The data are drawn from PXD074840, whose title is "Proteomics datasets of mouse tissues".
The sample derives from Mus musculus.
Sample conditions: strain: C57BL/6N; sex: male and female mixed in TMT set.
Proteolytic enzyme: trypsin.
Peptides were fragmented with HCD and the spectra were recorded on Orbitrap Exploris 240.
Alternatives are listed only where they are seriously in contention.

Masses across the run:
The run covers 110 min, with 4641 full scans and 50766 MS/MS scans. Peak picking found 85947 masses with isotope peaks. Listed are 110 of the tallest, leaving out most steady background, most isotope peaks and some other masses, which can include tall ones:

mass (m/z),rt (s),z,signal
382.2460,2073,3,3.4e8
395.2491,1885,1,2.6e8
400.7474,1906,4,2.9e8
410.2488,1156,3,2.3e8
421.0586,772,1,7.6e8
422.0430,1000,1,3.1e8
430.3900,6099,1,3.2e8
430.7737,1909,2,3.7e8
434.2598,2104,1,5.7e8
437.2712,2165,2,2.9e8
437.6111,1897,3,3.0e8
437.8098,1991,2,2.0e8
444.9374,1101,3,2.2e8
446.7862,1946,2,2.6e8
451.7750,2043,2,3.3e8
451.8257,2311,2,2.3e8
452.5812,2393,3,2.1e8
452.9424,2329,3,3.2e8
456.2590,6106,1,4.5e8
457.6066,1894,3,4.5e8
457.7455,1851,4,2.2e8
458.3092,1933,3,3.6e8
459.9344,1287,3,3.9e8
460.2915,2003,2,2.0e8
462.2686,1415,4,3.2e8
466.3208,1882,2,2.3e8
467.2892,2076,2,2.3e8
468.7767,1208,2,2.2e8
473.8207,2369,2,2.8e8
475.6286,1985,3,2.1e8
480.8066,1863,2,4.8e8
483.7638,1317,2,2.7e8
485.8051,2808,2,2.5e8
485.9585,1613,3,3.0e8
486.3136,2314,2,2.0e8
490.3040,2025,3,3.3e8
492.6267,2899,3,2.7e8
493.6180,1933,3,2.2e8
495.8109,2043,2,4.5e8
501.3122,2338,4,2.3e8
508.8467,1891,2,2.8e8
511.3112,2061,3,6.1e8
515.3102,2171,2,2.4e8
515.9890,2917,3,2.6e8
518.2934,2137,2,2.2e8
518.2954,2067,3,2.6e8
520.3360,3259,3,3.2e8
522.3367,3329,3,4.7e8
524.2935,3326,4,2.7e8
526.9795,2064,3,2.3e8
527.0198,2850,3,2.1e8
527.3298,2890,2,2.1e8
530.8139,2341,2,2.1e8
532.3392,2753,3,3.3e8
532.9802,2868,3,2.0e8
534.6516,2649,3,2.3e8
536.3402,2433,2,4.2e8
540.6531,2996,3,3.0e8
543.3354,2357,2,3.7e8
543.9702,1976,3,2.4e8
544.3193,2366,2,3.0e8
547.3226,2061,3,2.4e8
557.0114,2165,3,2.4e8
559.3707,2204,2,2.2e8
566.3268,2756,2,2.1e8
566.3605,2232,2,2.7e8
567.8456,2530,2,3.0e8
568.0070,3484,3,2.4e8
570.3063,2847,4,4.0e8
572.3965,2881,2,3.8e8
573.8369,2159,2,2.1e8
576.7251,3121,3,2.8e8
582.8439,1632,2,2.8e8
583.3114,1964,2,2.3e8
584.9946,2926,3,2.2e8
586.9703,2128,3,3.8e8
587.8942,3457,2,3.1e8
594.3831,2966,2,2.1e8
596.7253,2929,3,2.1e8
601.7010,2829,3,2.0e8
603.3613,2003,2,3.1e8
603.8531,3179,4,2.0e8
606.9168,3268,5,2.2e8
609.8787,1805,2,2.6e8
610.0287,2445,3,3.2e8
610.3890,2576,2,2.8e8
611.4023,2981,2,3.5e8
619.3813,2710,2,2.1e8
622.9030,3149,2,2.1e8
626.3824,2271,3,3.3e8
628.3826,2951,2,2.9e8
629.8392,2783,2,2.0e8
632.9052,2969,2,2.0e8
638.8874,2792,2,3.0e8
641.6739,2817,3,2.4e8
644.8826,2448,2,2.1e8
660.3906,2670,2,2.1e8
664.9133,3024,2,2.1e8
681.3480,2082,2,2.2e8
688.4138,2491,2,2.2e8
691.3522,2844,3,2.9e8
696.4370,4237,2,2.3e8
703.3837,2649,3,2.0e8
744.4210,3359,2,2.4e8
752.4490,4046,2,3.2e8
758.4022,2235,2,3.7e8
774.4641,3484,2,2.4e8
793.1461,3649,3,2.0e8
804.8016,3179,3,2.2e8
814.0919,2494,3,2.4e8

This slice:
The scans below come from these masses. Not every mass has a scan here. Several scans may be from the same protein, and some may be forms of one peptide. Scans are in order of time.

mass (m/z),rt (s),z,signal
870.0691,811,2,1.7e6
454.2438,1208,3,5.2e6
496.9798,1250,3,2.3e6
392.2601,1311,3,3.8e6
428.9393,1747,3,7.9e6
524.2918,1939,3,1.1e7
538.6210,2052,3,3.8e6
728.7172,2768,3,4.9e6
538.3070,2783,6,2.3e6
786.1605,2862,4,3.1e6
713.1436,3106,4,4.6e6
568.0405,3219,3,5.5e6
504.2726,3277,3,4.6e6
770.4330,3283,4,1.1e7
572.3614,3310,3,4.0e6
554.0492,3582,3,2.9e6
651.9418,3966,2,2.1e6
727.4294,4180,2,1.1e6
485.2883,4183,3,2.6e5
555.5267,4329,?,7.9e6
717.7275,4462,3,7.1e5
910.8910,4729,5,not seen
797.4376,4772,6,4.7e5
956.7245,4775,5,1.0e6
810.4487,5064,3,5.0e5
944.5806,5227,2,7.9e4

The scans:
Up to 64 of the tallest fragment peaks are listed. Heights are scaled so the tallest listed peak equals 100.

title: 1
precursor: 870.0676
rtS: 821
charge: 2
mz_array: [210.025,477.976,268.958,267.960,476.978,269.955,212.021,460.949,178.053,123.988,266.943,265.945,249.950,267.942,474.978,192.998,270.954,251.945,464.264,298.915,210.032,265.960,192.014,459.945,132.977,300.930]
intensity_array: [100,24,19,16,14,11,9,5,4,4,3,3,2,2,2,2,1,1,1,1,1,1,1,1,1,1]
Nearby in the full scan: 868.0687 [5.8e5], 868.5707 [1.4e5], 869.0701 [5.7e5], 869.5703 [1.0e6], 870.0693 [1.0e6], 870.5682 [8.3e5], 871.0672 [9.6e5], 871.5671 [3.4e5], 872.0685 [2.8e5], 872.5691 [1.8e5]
Labelled peaks: no assignments
Top hit: no confident match

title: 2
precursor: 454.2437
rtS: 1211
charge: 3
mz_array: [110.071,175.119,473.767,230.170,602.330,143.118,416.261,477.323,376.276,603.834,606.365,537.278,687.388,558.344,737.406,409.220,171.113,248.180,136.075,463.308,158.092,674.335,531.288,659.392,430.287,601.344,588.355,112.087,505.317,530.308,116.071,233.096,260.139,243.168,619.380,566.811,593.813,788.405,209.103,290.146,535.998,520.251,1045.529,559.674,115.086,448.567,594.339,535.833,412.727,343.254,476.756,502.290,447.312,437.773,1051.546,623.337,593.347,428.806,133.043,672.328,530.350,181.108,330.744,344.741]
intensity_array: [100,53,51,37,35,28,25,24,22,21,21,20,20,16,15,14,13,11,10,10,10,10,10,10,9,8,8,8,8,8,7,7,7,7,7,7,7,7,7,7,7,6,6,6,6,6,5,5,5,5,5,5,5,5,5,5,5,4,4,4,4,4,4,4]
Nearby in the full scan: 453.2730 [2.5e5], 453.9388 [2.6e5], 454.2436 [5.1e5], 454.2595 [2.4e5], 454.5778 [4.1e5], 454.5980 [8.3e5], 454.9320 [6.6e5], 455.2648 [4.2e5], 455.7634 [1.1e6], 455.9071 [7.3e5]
Labelled peaks: y1+ +R 175.119, y3+ +AY 409.220, y4+ +Q 537.278, y5+ +H 674.335, b1+ +[+229.1629]-L 343.254, b2+ +S 430.287, b3+ +Q 558.344, b4+ +E 687.388, b5++ +H 412.727, b6++ +Q 476.756, y1-NH3+ 158.092, y4-NH3+ 520.251, a3+ 530.350, a4+ 659.392, precursor-NH3+++ 448.567, imm. H 110.071, imm. R-NH3 112.087, imm. Y 136.075, intact tag 230.170
Top hit: [+229.1629]-LSQEHQAYR
Match confidence: firm
Also possible: none found

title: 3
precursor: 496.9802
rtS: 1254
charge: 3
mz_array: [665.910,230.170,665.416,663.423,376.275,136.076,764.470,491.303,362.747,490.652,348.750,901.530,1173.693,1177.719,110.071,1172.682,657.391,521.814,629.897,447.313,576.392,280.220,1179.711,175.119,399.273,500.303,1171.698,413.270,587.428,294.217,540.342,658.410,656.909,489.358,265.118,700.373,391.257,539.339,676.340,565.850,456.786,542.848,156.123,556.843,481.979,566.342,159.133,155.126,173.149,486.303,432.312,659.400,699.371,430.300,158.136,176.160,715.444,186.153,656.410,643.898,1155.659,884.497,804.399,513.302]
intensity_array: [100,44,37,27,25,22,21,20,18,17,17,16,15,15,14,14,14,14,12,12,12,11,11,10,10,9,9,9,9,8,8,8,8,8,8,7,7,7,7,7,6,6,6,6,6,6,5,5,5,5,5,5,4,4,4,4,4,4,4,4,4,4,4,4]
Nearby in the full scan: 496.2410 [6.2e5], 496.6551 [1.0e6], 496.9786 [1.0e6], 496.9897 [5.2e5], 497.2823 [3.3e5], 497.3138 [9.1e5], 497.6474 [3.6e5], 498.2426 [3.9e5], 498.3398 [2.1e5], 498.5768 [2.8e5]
Labelled peaks: y1+ +K[+229.1629] 376.275, y2+ +A 447.313, b8++ 521.814, y8-NH3++ 629.897, y9-NH3++ 658.410, b8-NH3++ 513.302, precursor-NH3+++ 491.303, intact tag 230.170
Top hit: RGATAIK[+229.1629]DAK[+229.1629]
Match confidence: speculative
Also possible: none found

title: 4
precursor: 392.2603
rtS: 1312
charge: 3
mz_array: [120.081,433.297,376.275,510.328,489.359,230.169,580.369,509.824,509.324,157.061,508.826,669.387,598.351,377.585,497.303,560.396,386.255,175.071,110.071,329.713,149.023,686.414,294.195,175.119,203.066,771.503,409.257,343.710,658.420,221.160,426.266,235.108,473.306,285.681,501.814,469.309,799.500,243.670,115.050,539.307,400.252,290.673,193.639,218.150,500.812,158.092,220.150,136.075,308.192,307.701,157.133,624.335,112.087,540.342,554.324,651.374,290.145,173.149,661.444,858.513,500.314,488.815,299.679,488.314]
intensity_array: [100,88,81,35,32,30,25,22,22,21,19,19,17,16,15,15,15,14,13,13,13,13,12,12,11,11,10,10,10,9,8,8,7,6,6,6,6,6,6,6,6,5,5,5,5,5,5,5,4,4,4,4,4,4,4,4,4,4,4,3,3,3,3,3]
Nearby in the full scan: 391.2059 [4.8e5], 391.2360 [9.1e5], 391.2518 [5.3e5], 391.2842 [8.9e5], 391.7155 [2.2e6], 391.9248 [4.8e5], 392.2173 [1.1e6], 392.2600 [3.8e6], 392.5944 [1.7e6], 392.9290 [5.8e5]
Labelled peaks: y1+ +K[+229.1629] 376.275, y2+ +I 489.359, y3+ +A 560.396, y4+ +T 661.444, b1++ +[+229.1629]-R 193.639, b4++ +GAT 308.192, b5+ +A 686.414, b5++ 343.710, b6+ +I 799.500, b6++ 400.252, b2-NH3+ 426.266, b3-NH3+ 497.303, b4-NH3+ 598.351, b4-NH3++ 299.679, b5-NH3+ 669.387, a5+ 658.420, a6+ 771.503, precursor-H2O+++ 386.255, imm. R-NH3 112.087, intact tag 230.169
Top hit: [+229.1629]-RGATAIK[+229.1629]
Match confidence: firm
Also possible: none found

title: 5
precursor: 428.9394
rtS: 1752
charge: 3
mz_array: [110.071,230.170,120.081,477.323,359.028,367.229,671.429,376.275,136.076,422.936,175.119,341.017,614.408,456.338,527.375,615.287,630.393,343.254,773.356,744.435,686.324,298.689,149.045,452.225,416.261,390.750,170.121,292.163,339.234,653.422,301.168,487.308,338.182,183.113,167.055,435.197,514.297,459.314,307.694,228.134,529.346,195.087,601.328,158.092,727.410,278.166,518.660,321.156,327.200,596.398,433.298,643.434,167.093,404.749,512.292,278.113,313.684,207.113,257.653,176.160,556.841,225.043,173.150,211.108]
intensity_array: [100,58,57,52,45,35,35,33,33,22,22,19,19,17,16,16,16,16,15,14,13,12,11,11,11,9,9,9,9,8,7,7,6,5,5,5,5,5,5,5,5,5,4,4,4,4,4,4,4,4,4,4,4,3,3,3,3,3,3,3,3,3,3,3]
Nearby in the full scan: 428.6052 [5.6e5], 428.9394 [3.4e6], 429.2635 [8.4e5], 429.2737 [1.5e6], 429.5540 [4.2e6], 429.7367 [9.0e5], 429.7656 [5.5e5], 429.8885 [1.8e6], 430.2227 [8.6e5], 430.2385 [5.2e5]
Labelled peaks: y1+ +K[+229.1629] 376.275, y2+ +T 477.323, y3++ +H 307.694, b1+ +[+229.1629]-L 343.254, b2+ +I 456.338, b3+ +A 527.375, b4+ +S 614.408, b5+ +G 671.429, b6++ +H 404.749, y2-H2O+ 459.314, y3-H2O++ 298.689, y4-H2O++ 327.200, b4-H2O+ 596.398, b5-H2O+ 653.422, a5+ 643.434, precursor-H2O+++ 422.936, imm. H 110.071, intact tag 230.170
Top hit: [+229.1629]-LIASGHTK[+229.1629]
Match confidence: firm
Also possible: none found
Likely also present: [+229.1629]-HFSAYNYR, 3+, precursor 429.55. Ions: y1+ 175.119, y2+ 338.182, y3+ 452.225, b2+ 514.297, b3+ 601.328, y4+ 615.287, y5+ 686.324, y6+ 773.356

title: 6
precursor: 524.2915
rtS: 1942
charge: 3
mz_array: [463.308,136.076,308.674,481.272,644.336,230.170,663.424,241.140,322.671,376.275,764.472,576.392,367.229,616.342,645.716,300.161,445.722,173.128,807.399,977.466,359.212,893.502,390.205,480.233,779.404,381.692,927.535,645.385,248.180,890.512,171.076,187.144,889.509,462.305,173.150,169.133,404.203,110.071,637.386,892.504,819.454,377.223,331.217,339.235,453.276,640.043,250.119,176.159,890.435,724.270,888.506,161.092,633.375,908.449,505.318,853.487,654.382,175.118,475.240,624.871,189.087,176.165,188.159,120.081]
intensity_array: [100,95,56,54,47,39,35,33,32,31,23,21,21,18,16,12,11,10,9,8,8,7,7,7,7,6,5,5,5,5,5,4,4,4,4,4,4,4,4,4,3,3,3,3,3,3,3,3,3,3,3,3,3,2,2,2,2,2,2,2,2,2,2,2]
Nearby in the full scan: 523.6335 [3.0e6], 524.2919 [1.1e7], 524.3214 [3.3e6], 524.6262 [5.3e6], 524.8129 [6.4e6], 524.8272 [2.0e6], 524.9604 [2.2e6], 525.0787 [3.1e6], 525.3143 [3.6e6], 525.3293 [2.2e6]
Labelled peaks: y1+ +K[+229.1629] 376.275, y2+ +S 463.308, y3+ +I 576.392, y4+ +S 663.424, y5+ +T 764.472, y6+ +Y 927.535, b1+ +[+229.1629]-H 367.229, b2+ +N 481.272, b2++ 241.140, b3+ +Y 644.336, b3++ 322.671, b4+ +Y 807.399, b4++ 404.203, b5+ +T 908.449, b5-H2O+ 890.435, b5-H2O++ 445.722, b6-H2O+ 977.466, a1+ 339.235, a2+ 453.276, a3+ 616.342, a4+ 779.404, internal TS-CO 161.092, internal TS-H2O 171.076, internal TS 189.087, imm. H 110.071, imm. Y 136.076, intact tag 230.170
Top hit: [+229.1629]-HNYYTSISK[+229.1629]
Match confidence: firm
Also possible: none found

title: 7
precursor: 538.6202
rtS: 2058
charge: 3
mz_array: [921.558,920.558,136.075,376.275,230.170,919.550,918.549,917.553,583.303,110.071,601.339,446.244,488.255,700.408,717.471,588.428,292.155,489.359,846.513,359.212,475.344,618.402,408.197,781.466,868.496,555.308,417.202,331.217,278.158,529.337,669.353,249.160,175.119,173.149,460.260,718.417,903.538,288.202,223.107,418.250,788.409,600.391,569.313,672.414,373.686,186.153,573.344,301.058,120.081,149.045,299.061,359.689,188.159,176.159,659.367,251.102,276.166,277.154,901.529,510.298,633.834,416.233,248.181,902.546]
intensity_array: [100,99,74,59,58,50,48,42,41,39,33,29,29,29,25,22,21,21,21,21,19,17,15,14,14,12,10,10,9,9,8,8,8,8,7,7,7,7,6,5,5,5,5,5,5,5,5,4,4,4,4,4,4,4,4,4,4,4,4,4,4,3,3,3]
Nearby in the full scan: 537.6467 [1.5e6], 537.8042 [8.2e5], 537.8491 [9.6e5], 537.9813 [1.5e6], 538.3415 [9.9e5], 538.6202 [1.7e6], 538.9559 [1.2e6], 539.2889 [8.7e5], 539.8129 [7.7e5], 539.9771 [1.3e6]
Labelled peaks: y1+ +K[+229.1629] 376.275, y2+ +L 489.359, y3+ +E 618.402, y4+ +Y 781.466, y5+ +S 868.496, b2+ +[+229.1629]-SE 446.244, b3+ +H 583.303, b3++ 292.155, b4++ +Y 373.686, b5++ +S 417.202, y3-H2O+ 600.391, b5-H2O++ 408.197, a2+ 418.250, a3+ 555.308, imm. H 110.071, imm. Y 136.075, intact tag 230.170
Top hit: [+229.1629]-SEHYSYELK[+229.1629]
Match confidence: good
Also possible: none found

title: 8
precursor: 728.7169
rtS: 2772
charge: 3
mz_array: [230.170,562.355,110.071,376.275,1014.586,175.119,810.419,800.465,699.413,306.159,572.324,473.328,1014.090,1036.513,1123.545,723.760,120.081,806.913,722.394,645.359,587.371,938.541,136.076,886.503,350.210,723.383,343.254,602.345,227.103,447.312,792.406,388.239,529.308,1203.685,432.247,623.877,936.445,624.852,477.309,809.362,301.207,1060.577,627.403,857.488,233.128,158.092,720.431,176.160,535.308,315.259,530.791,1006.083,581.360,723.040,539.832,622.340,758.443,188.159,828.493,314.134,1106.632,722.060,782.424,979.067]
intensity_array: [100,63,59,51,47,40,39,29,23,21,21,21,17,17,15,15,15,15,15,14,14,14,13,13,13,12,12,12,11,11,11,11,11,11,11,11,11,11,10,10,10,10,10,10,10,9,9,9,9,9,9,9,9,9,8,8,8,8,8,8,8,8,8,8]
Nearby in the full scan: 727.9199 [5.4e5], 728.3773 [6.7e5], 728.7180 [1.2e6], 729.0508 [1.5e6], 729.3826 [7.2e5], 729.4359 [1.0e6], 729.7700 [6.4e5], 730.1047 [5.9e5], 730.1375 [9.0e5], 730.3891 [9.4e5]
Labelled peaks: y1+ +K[+229.1629] 376.275, y2+ +W 562.355, y3+ +H 699.413, y3++ 350.210, y4+ +T 800.465, y6+ +PY 1060.577, y6++ 530.791, b2+ +[+229.1629]-TG 388.239, b3+ +F 535.308, b4+ +S 622.340, b5+ +T 723.383, b6+ +S 810.419, b8+ +PE 1036.513, b9+ +S 1123.545, b6-H2O+ 792.406, a6+ 782.424, internal SPE 314.134, imm. H 110.071, imm. F 120.081, imm. Y 136.076, intact tag 230.170
Top hit: [+229.1629]-TGFSTSPESPYTHWK[+229.1629] with an M+1 precursor
Match confidence: good
Also possible: none found
Likely also present: [+229.1629]-AMVNLQIQK[+229.1629]DNPK[+229.1629], 3+, precursor 729.44. Ions: b2+ 432.247, y2+ 473.328, y3+ 587.371, b4+ 645.359, b5+ 758.443, b6+ 886.503

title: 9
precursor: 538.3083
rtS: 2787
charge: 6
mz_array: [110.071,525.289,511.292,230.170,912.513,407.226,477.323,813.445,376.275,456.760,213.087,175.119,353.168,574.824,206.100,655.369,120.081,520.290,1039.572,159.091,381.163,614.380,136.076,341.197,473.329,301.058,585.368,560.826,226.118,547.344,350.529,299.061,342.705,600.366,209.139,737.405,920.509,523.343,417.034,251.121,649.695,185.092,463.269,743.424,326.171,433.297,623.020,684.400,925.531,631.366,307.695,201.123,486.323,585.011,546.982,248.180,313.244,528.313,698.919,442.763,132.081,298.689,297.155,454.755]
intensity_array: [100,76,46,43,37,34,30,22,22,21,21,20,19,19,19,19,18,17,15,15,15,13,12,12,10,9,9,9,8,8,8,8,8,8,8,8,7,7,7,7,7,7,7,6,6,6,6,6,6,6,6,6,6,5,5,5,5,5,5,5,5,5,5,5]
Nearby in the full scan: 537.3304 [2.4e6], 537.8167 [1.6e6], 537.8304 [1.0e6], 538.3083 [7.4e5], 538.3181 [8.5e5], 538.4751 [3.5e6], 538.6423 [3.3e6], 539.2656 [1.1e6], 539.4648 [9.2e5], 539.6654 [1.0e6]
Labelled peaks: y1+ +K[+229.1629] 376.275, y2+ +T 477.323, y3+ +H 614.380, y3++ 307.695, y4+ +E 743.424, y7+ +PQA 1039.572, y7++ 520.290, y8++ +K[+229.1629] 698.919, y10+++ +NQ 546.982, y12+++ +DI 623.020, y13+++ +P 655.369, b3+ +[+229.1629]-LGF 547.344, b4+ +H 684.400, b4++ 342.705, b5+ +E 813.445, b5++ 407.226, b6+ +V 912.513, b6++ 456.760, b7++ +H 525.289, b7+++ 350.529, b8++ +V 574.824, b9++ +L 631.366, b11++ +PD 737.405, y3-H2O++ 298.689, internal PD-CO 185.092, internal PD 213.087, internal PQ 226.118, internal PQA 297.155, internal LPD 326.171, internal QK[+229.1629] 486.323, internal NQK[+229.1629] 600.366, internal PDINQK[+229.1629] 925.531, imm. H 110.071, imm. F 120.081, intact tag 230.170
Top hit: [+229.1629]-LGFHEVHVLPDINQK[+229.1629]PQAEHTK[+229.1629]
Match confidence: firm
Also possible: none found

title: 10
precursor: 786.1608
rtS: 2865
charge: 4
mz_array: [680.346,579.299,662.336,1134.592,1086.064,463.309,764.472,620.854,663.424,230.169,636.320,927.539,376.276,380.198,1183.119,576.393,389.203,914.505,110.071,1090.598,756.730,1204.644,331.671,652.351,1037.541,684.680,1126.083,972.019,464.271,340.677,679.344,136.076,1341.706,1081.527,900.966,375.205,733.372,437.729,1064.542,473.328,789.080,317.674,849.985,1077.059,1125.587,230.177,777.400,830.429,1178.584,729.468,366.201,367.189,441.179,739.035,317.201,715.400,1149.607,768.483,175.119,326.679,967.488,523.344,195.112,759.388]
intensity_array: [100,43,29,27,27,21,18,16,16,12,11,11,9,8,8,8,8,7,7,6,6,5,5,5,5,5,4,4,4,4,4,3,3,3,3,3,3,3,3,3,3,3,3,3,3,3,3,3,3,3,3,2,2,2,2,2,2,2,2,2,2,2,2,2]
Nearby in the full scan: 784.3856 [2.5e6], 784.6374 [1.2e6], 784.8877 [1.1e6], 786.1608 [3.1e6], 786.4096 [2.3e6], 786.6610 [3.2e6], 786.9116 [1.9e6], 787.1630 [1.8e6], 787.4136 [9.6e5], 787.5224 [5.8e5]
Against scan 6, this peptide measures about 1570.76 Da heavier. The peaks in common include that scan's y1+, y2+, y3+, y4+, y5+ and y6+.
Labelled peaks: y1+ +K[+229.1629] 376.276, y2+ +S 463.309, y3+ +I 576.393, y4+ +S 663.424, y5+ +T 764.472, y6+ +Y 927.539, y7+ +Y 1090.598, y8+ +N 1204.644, y9+ +H 1341.706, y10++ +K[+229.1629] 849.985, y11++ +E 914.505, y12++ +D 972.019, y13++ +M 1037.541, y14++ +P 1086.064, y15++ +P 1134.592, y15+++ 756.730, y16++ +P 1183.119, y16+++ 789.080, b1+ +[+229.1629]-S 317.201, b2+ +F 464.271, b3+ +D 579.299, b4+ +T 680.346, b5+ +P 777.400, b12++ 900.966, b14+++ +HN 684.680, b15+++ +Y 739.035, y14-H2O++ 1077.059, y15-H2O++ 1125.587, y15-NH3++ 1126.083, b4-H2O+ 662.336, b5-H2O+ 759.388, a4+ 652.351, internal PP 195.112, internal TSIS 389.203, internal NYY 441.179, internal MDEK[+229.1629] 733.372, internal PMDEK[+229.1629] 830.429, internal PMDEK[+229.1629]H 967.488, imm. H 110.071, imm. Y 136.076, intact tag 230.169
Top hit: [+229.1629]-SFDTPPPPMDEK[+229.1629]HNYYTSISK[+229.1629]
Match confidence: firm
Also possible: none found

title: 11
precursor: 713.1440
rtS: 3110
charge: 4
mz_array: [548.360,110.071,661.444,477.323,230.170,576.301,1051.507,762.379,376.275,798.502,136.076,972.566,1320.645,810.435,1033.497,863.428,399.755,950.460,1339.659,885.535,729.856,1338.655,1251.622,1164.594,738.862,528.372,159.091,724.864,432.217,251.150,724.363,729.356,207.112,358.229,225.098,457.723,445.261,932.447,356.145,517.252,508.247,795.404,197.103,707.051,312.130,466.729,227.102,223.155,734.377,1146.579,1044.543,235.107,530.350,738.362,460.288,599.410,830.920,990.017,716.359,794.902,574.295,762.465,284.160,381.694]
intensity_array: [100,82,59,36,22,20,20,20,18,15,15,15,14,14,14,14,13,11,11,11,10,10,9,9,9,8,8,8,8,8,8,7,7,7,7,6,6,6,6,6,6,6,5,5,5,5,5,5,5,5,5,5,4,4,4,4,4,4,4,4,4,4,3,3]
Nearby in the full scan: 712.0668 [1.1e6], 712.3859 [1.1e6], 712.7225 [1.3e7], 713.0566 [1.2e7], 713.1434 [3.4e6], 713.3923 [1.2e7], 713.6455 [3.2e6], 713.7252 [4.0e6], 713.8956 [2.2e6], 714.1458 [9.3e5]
Labelled peaks: y4+ 460.288, y12++ 810.435, y16++ 1044.543, b2+ +YA 235.107, b5+ +GLK[+229.1629] 762.465, b12++ 794.902, a2+ 207.112, imm. Y 136.076, intact tag 230.170, b12++ iso1 795.404
Top hit: YAGLK[+229.1629]PEELPTC[+57.0215]ESLK[+229.1629]DTIAR
Match confidence: tentative
Also possible: none found

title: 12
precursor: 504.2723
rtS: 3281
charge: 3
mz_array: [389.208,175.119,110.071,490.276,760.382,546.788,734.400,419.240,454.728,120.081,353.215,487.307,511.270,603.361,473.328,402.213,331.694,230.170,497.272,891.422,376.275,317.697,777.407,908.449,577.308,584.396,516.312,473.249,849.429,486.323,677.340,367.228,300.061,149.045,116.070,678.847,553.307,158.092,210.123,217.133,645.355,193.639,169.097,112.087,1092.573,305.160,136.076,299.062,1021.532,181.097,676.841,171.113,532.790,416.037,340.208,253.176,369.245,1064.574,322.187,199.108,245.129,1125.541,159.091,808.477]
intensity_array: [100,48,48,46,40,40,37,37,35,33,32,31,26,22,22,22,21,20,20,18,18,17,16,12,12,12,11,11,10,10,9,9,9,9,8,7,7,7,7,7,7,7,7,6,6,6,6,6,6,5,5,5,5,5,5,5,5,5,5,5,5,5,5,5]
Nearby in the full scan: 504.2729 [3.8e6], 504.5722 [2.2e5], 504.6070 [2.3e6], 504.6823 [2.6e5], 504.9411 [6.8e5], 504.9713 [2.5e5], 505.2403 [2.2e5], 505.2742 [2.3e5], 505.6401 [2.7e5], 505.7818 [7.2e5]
Labelled peaks: y1+ +R 175.119, y2+ +F 322.187, y3+ +P 419.240, y3++ 210.123, y4+ +A 490.276, y5+ +I 603.361, y6+ +M 734.400, y7+ +D 849.429, y9+ +FE 1125.541, b1++ +[+229.1629]-R 193.639, b3++ +FE 331.694, b4+ +D 777.407, b4++ 389.208, b5+ +M 908.449, b5++ 454.728, b6+ +I 1021.532, b6++ 511.270, b7+ +A 1092.573, b7++ 546.788, y1-NH3+ 158.092, y2-NH3+ 305.160, y3-NH3+ 402.213, y4-NH3+ 473.249, b2-NH3+ 516.312, b3-NH3+ 645.355, b4-NH3+ 760.382, b5-NH3+ 891.422, a7+ 1064.574, internal AP 169.097, internal PF-CO 217.133, internal PF 245.129, imm. R-NH3 112.087, imm. F 120.081, intact tag 230.170
Top hit: [+229.1629]-RFEDMIAPFR
Match confidence: firm
Also possible: none found

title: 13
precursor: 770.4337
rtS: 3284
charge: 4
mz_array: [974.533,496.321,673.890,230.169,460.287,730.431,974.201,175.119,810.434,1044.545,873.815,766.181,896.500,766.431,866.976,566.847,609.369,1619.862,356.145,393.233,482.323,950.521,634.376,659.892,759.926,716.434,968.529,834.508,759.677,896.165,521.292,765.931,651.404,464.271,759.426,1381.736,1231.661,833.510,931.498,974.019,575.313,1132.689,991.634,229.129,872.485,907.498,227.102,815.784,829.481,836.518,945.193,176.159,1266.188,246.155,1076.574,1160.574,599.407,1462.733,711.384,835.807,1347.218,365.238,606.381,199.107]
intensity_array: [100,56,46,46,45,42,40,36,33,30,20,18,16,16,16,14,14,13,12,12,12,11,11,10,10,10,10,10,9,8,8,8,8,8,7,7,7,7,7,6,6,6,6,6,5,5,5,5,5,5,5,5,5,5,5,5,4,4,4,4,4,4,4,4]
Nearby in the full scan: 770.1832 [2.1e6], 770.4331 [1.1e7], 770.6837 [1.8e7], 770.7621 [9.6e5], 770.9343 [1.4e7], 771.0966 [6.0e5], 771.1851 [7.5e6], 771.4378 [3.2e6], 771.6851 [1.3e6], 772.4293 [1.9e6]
Labelled peaks: y1+ +R 175.119, y2+ +A 246.155, y4+ +TI 460.287, y5+ +D 575.313, y8+ +SLK[+229.1629] 1132.689, y8++ 566.847, y10++ +C[+57.0215]E 711.384, y12+ +PT 1619.862, y12++ 810.434, y13++ +L 866.976, y14++ +E 931.498, y16++ +PE 1044.545, y17+++ +K[+229.1629] 815.784, y19+++ +GL 872.485, y20+++ +A 896.165, b1+ +[+229.1629]-Y 393.233, b2+ +A 464.271, b3+ +G 521.292, b4+ +L 634.376, b5+ +K[+229.1629] 991.634, b5++ 496.321, b7++ +PE 609.369, b8++ +E 673.890, b9++ +L 730.431, b11++ +PT 829.481, b13++ +C[+57.0215]E 974.019, b17+++ 873.815, b18+++ +T 907.498, b19+++ +I 945.193, y2-NH3+ 229.129, a1+ 365.238, a4+ 606.381, precursor-H2O++++ 765.931, precursor-NH3++++ 766.181, internal PT 199.107, internal PE 227.102, internal PEE 356.145, internal AGLK[+229.1629] 599.407, intact tag 230.169, precursor-NH3++++ iso1 766.431, y20+++ iso1 896.500
Top hit: [+229.1629]-YAGLK[+229.1629]PEELPTC[+57.0215]ESLK[+229.1629]DTIAR
Match confidence: firm
Also possible: none found

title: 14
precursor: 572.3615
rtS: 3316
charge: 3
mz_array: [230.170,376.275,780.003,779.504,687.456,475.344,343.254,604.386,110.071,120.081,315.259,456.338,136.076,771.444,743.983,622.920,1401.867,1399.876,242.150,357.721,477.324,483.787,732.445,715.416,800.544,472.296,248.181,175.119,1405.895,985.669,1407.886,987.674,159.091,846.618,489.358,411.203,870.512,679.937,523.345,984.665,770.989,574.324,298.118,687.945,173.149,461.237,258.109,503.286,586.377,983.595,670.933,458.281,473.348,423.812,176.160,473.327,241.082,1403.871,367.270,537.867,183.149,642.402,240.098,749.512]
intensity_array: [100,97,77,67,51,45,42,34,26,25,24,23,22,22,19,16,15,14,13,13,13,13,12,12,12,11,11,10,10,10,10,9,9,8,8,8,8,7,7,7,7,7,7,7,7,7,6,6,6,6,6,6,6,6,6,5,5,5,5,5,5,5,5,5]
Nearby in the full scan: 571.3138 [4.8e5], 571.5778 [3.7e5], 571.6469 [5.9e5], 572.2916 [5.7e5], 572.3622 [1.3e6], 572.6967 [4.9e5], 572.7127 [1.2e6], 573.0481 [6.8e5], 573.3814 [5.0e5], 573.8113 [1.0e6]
Labelled peaks: y1+ +K[+229.1629] 376.275, y2++ +K[+229.1629] 367.270, y3+ +I 846.618, y3++ 423.812, y7+++ 458.281, b1+ +[+229.1629]-L 343.254, b2+ +E 472.296, a1+ 315.259, imm. F 120.081, imm. Y 136.076, intact tag 230.170
Top hit: [+229.1629]-LESFYIK[+229.1629]K[+229.1629]
Match confidence: tentative
Also possible: none found

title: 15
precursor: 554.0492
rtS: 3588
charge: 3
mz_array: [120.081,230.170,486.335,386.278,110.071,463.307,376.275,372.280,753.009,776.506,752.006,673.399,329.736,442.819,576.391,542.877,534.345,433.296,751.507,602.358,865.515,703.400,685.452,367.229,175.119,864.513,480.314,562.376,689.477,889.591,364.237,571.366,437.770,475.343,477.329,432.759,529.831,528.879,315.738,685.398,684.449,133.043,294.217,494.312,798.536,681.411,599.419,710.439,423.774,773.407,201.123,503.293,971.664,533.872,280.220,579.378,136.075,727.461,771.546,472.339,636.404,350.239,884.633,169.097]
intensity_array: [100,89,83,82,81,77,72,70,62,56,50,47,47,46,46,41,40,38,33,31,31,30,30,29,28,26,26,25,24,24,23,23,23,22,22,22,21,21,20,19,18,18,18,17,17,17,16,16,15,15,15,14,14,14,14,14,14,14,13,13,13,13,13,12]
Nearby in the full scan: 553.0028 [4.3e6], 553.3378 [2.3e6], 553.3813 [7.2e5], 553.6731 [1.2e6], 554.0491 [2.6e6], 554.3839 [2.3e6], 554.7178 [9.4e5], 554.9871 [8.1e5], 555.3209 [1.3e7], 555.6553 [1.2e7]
Labelled peaks: y1+ +K[+229.1629] 376.275, y2+ +S 463.307, y3+ +L 576.391, y4+ +L 689.477, y5+ +S 776.506, y6+ +I 889.591, b1++ +[+229.1629]-K[+229.1629] 294.217, b2++ +A 329.736, b3+ +I 771.546, b3++ 386.278, b4+ +I 884.633, b4++ 442.819, b5+ +S 971.664, b5++ 486.335, b6++ +L 542.877, b7++ +L 599.419, b5-H2O++ 477.329, b6-H2O++ 533.872, intact tag 230.170
Top hit: [+229.1629]-K[+229.1629]AIISLLSK[+229.1629]
Match confidence: firm
Also possible: none found

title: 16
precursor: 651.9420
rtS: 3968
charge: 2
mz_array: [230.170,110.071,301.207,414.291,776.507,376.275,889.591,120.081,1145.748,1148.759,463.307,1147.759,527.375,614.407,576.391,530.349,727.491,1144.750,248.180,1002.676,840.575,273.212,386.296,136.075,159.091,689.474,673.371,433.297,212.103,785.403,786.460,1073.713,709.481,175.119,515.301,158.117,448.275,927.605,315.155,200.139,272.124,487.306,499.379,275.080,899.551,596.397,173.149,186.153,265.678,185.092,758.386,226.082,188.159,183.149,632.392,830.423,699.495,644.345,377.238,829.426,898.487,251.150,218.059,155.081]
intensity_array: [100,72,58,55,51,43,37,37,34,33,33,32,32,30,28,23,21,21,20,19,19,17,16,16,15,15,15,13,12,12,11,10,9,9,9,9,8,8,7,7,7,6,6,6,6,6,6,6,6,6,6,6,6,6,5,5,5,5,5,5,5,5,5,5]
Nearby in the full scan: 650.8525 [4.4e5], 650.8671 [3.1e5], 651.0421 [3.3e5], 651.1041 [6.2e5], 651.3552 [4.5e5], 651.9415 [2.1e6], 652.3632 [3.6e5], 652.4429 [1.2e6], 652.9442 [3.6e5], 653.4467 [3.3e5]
Relative to scan 15, the neutral mass is about 357.26 Da lighter. The peaks in common include scan 15's y1+, y2+, y3+, y4+, y5+ and y6+. Shifted by that mass: that scan's b3+ to 414.291 (b2+ here), b4+ to 527.375 (b3+ here), b5+ to 614.407 (b4+ here).
Labelled peaks: y1+ +K[+229.1629] 376.275, y2+ +S 463.307, y3+ +L 576.391, y4+ +L 689.474, y5+ +S 776.507, y6+ +I 889.591, y7+ +I 1002.676, b1+ +[+229.1629]-A 301.207, b2+ +I 414.291, b3+ +I 527.375, b4+ +S 614.407, b5+ +L 727.491, b6+ +L 840.575, b7+ +S 927.605, b4-H2O+ 596.397, b5-H2O+ 709.481, a1+ 273.212, a2+ 386.296, a3+ 499.379, a5+ 699.495, intact tag 230.170
Top hit: [+229.1629]-AIISLLSK[+229.1629]
Match confidence: firm
Also possible: none found

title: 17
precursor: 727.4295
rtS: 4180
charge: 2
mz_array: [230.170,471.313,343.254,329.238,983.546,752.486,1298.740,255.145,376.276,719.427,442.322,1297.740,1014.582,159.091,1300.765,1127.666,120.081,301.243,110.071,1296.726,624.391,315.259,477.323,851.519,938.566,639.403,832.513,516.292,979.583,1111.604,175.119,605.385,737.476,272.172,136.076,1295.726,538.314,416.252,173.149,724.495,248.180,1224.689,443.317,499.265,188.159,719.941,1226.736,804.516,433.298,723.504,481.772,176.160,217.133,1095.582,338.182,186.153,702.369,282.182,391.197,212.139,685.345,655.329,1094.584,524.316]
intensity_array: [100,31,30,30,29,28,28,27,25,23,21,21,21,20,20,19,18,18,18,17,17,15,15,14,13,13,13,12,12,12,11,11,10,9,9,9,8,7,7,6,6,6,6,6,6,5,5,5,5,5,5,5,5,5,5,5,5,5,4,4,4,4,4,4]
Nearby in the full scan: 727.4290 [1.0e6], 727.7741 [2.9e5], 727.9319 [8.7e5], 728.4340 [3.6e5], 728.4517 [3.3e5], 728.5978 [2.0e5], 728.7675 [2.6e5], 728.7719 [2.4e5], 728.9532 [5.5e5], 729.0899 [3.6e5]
Labelled peaks: y1+ +R 175.119, y2+ +P 272.172, y4+ +PF 516.292, y5+ +W 702.369, y8+ +PAL 983.546, y9+ +Q 1111.604, b1+ +[+229.1629]-L 343.254, b2+ +Q 471.313, b4+ +PA 639.403, b5+ +L 752.486, b6+ +W 938.566, y2-NH3+ 255.145, y4-NH3+ 499.265, y5-NH3+ 685.345, y9-NH3+ 1094.584, a1+ 315.259, a2+ 443.317, a5+ 724.495, internal PAL 282.182, imm. F 120.081, imm. W 159.091, intact tag 230.170, y9-NH3+ iso1 1095.582
Top hit: [+229.1629]-LQPALWPFPR
Match confidence: firm
Also possible: none found

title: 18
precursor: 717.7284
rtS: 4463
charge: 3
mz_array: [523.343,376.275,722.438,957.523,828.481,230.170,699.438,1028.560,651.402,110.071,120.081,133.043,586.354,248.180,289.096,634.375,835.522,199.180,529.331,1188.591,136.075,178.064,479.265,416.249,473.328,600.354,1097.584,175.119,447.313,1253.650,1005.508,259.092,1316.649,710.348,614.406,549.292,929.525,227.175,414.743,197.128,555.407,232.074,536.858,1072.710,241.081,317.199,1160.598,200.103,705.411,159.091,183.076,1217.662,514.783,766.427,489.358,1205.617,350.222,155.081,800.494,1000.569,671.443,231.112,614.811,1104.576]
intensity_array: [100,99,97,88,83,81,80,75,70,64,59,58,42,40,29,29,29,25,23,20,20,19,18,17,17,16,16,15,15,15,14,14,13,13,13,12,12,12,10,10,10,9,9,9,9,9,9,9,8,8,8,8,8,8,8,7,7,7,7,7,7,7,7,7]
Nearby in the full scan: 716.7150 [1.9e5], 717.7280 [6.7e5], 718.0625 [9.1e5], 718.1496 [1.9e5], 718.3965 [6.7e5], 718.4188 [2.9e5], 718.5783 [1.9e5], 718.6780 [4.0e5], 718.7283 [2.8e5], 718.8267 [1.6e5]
Labelled peaks: y1+ +K[+229.1629] 376.275, y2+ +F 523.343, y3+ +Q 651.402, y4+ +A 722.438, y5+ +L 835.522, b1+ +[+229.1629]-W 416.249, b2+ +L 529.331, b3+ +G 586.354, b4+ +L 699.438, b5+ +E 828.481, b6+ +E 957.523, b7+ +A 1028.560, b8+ +C[+57.0215] 1188.591, b9+ +Q 1316.649, y3-NH3+ 634.375, y4-NH3+ 705.411, a4+ 671.443, a6+ 929.525, a7+ 1000.569, a8+ 1160.598, internal AQ 200.103, internal AC[+57.0215] 232.074, internal EE-H2O 241.081, internal EE 259.092, internal C[+57.0215]Q 289.096, imm. F 120.081, imm. C(cam) 133.043, imm. W 159.091, intact tag 230.170
Top hit: [+229.1629]-WLGLEEAC[+57.0215]QLAQFK[+229.1629]
Match confidence: firm
Also possible: none found

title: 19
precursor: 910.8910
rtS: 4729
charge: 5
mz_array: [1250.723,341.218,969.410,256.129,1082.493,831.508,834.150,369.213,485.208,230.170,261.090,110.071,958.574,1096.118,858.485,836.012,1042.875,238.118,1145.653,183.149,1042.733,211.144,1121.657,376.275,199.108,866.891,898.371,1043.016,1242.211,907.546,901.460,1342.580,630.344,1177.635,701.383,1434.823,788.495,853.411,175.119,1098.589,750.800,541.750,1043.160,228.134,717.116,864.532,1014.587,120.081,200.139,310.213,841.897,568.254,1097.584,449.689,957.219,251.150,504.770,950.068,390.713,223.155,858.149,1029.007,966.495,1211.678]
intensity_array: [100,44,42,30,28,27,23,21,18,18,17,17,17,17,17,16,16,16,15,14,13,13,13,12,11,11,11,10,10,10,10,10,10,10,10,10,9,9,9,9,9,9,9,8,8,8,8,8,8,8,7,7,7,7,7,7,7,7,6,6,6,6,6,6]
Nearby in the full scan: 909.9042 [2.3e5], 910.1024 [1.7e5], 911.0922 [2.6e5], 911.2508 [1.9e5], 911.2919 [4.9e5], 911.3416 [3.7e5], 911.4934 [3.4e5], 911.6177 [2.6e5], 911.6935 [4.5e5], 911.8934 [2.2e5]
Labelled peaks: y1+ +R 175.119, y6+ 958.574, y10++ 836.012, y12++ +LD 950.068, y13++ +E 1014.587, y14++ +Y 1096.118, y15++ +V 1145.653, y17++ +PI 1250.723, y17+++ 834.150, y21++ 1434.823, b2+ +HL 251.150, b5+ +EGM 568.254, b8+ +SDQ 898.371, b8++ 449.689, b9+ +A 969.410, b9++ 485.208, b10+ +I 1082.493, b10++ 541.750, b12+ +ME 1342.580, b15++ +LNL 841.897, y17-NH3++ 1242.211, a2+ 223.155, internal LP-CO 183.149, internal PT 199.108, internal LN-CO 200.139, internal LP 211.144, internal LN 228.134, internal PTG-H2O 238.118, internal PTG 256.129, internal ME 261.090, internal PIV 310.213, internal LNL 341.218, internal LPTG 369.213, imm. H 110.071, intact tag 230.170
Top hit: HLEGMSDQAIMELNLPTGIPIVYELDQNLK[+229.1629]PTK[+229.1629]PMR
Match confidence: good
Also possible: none found

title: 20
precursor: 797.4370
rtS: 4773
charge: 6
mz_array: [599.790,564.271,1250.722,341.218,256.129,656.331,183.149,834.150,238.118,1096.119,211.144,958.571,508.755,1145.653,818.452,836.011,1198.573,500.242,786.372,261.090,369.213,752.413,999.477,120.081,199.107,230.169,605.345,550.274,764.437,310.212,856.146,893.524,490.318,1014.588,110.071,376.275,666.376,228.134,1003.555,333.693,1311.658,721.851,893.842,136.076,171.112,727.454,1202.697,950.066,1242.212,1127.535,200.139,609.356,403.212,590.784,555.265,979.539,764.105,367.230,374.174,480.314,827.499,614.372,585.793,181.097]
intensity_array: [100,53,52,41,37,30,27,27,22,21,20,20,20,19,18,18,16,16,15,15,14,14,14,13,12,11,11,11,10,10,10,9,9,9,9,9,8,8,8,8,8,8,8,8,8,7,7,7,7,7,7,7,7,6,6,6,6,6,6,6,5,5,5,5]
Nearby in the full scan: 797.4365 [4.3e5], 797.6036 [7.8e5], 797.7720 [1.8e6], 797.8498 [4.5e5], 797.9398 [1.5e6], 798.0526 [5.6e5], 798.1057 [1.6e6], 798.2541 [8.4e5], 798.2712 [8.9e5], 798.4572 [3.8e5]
Relative to scan 19, the neutral mass is about 229.16 Da heavier. Shared peaks include that scan's y6+, y10++, y12++, y13++, y14++, y15++, y17++ and y17+++. Shifted by that mass, divided by the ion's charge: that scan's b2+ to 480.314, b8+ to 1127.535, b8++ to 564.271, b9+ to 1198.573, b9++ to 599.790.
Labelled peaks: y3+ +PMR 403.212, y6+ +PTK[+229.1629] 958.571, y10++ 836.011, y11++ +D 893.524, y12++ +L 950.066, y13++ +E 1014.588, y14++ +Y 1096.119, y15++ +V 1145.653, y15+++ 764.105, y17++ +PI 1250.722, y17+++ 834.150, b1+ +[+229.1629]-H 367.230, b2+ +L 480.314, b3+ +E 609.356, b4+ +G 666.376, b4++ 333.693, b7+ +MSD 999.477, b7++ 500.242, b8+ +Q 1127.535, b8++ 564.271, b9+ +A 1198.573, b9++ 599.790, b10+ +I 1311.658, b10++ 656.331, b11++ +M 721.851, b12++ +E 786.372, y10-NH3++ 827.499, y17-NH3++ 1242.212, b8-H2O++ 555.265, b9-H2O++ 590.784, internal GI 171.112, internal PT-H2O 181.097, internal LP-CO 183.149, internal PT 199.107, internal LN-CO 200.139, internal LP 211.144, internal LN 228.134, internal PTG-H2O 238.118, internal PTG 256.129, internal ME 261.090, internal PIV 310.212, internal LNL 341.218, internal LPTG 369.213, internal IME 374.174, imm. H 110.071, imm. Y 136.076, intact tag 230.169, y15+++ iso1 764.437
Top hit: [+229.1629]-HLEGMSDQAIMELNLPTGIPIVYELDQNLK[+229.1629]PTK[+229.1629]PMR
Match confidence: firm
Also possible: none found

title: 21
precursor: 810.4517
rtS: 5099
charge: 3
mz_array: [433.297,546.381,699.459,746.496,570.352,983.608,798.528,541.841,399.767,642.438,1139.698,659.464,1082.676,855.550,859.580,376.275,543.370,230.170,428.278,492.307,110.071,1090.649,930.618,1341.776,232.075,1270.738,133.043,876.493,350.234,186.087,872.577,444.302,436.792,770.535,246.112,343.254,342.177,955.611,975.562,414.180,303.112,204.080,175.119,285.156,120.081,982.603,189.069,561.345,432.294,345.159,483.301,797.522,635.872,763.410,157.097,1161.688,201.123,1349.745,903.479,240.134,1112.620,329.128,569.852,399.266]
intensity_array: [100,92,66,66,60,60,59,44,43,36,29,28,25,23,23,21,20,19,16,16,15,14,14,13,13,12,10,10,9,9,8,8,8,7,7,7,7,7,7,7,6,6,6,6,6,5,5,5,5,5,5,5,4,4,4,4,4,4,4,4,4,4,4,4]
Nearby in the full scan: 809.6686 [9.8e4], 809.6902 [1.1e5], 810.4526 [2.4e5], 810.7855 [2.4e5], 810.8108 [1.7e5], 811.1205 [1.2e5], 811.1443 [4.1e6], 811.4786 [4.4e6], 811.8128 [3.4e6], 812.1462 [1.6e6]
Labelled peaks: y1+ +R 175.119, y7+ 763.410, y8+ +L 876.493, y9+ +V 975.562, y10+ +H 1112.620, b6+ 903.479, imm. H 110.071, imm. F 120.081, intact tag 230.170
Top hit: [+229.1629]-VWDSVSLSTLHVLGLGVFDR
Match confidence: good
Also possible: none found
Likely also present: [+229.1629]-ITVVGVGQVGMAC[+57.0215]AISILGK[+229.1629], 3+, precursor 811.14. Ions: y1+ 376.275, y2+ 433.297, b2+ 444.302, b3+ 543.370, y3+ 546.381, b4+ 642.438, y4+ 659.464, b5+ 699.459, y5+ 746.496, b6+ 798.528, b7+ 855.550, y6+ 859.580, y7+ 930.618, b8+ 983.608, b9+ 1082.676, y8+ 1090.649, b10+ 1139.698, y9+ 1161.688, b11+ 1270.738, b12+ 1341.776, y11+ 1349.745

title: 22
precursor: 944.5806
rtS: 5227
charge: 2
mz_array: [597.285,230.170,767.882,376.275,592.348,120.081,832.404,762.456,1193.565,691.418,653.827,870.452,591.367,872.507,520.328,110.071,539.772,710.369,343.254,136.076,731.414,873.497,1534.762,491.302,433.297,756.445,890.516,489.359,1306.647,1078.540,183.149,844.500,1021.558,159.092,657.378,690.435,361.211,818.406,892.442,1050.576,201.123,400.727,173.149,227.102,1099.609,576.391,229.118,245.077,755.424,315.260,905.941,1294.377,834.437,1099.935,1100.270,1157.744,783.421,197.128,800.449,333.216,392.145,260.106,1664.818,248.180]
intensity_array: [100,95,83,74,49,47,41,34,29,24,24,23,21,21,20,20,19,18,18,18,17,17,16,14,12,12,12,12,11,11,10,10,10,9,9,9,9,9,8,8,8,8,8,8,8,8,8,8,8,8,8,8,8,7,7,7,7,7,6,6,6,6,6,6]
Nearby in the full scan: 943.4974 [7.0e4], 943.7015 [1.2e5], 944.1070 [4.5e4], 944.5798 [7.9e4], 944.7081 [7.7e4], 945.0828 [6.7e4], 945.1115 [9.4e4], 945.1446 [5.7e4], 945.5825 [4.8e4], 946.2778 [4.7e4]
Labelled peaks: y1+ +K[+229.1629] 376.275, y2+ +L 489.359, y3+ +S 576.391, y9+ 1157.744, b1+ +[+229.1629]-I 343.254, b5+ 731.414, b6+ +L 844.500, a1+ 315.260, intact tag 230.170
Top hit: [+229.1629]-ISVSDLINGIASLK[+229.1629]
Match confidence: good
Also possible: none found
Likely also present: [+229.1629]-VRGEEYDDLLDEFMQAVTDK[+229.1629], 3+, precursor 944.48. Ions: y2+ 491.302, y3+ 592.348, y4+ 691.418, y5+ 762.456, b5+ 800.449, y6+ 890.516, y7+ 1021.558, b7+ 1078.540, b8+ 1193.565, b9+ 1306.647, b11+ 1534.762

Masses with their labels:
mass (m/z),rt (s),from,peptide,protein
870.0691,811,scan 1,unassigned,-
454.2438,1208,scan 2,[+229.1629]-LSQEHQAYR,Nudt2
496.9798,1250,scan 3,RGATAIK[+229.1629]DAK[+229.1629] (only a guess),"Pgam2, if the peptide is right"
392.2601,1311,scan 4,[+229.1629]-RGATAIK[+229.1629],Pgam2 (or a close relative)
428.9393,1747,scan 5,[+229.1629]-LIASGHTK[+229.1629],Slc12a3
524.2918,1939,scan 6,[+229.1629]-HNYYTSISK[+229.1629],Pgam2
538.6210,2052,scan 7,[+229.1629]-SEHYSYELK[+229.1629],Hexb
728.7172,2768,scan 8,[+229.1629]-TGFSTSPESPYTHWK[+229.1629] with an M+1 precursor,-
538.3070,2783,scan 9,[+229.1629]-LGFHEVHVLPDINQK[+229.1629]PQAEHTK[+229.1629],Slc12a3
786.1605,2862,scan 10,[+229.1629]-SFDTPPPPMDEK[+229.1629]HNYYTSISK[+229.1629],Pgam2
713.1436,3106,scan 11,YAGLK[+229.1629]PEELPTC[+57.0215]ESLK[+229.1629]DTIAR (only a guess),"Pgam2, if the peptide is right"
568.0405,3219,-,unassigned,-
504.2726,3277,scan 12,[+229.1629]-RFEDMIAPFR,Slc12a3
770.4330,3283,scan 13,[+229.1629]-YAGLK[+229.1629]PEELPTC[+57.0215]ESLK[+229.1629]DTIAR,Pgam2
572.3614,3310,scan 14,[+229.1629]-LESFYIK[+229.1629]K[+229.1629] (uncertain),"Hexb, if the peptide is right"
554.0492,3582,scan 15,[+229.1629]-K[+229.1629]AIISLLSK[+229.1629],Slc12a3
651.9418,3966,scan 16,[+229.1629]-AIISLLSK[+229.1629],Slc12a3
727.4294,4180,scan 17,[+229.1629]-LQPALWPFPR,Hexb
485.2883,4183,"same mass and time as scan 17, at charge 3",[+229.1629]-LQPALWPFPR,Hexb
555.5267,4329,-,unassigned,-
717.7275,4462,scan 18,[+229.1629]-WLGLEEAC[+57.0215]QLAQFK[+229.1629],Nudt2
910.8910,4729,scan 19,HLEGMSDQAIMELNLPTGIPIVYELDQNLK[+229.1629]PTK[+229.1629]PMR,Pgam2
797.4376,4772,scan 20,[+229.1629]-HLEGMSDQAIMELNLPTGIPIVYELDQNLK[+229.1629]PTK[+229.1629]PMR,Pgam2
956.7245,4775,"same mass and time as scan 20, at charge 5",[+229.1629]-HLEGMSDQAIMELNLPTGIPIVYELDQNLK[+229.1629]PTK[+229.1629]PMR,Pgam2
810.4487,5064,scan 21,[+229.1629]-VWDSVSLSTLHVLGLGVFDR,Eml2
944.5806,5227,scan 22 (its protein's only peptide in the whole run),[+229.1629]-ISVSDLINGIASLK[+229.1629],Cd47 (rests on one peptide)

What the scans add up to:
- Scans 2 and 18: 2 peptides of Bis(5'-nucleosyl)-tetraphosphatase [asymmetrical] (Nudt2, P56380). These scans cover residues 107-129 of its 147 residues.
- Scans 4, 6, 10, 13, 19 and 20: 5 peptides of Phosphoglycerate mutase 2 (Pgam2, O70250). These scans cover residues 40-46, 118-138, 142-162 and 196-231 of its 253 residues. 1 of the peptides could also come from a close relative. Scans 3 and 11 may belong here too.
- Scans 5, 9, 12, 15 and 16: 5 peptides of Solute carrier family 12 member 3 (Slc12a3, P59158). These scans cover residues 689-696, 858-866 and 869-900 of its 1002 residues.
- Scans 7 and 17: 2 peptides of Beta-hexosaminidase subunit beta (Hexb, P20060). These scans cover residues 31-40 and 405-413 of its 536 residues. Scan 14 may belong here too.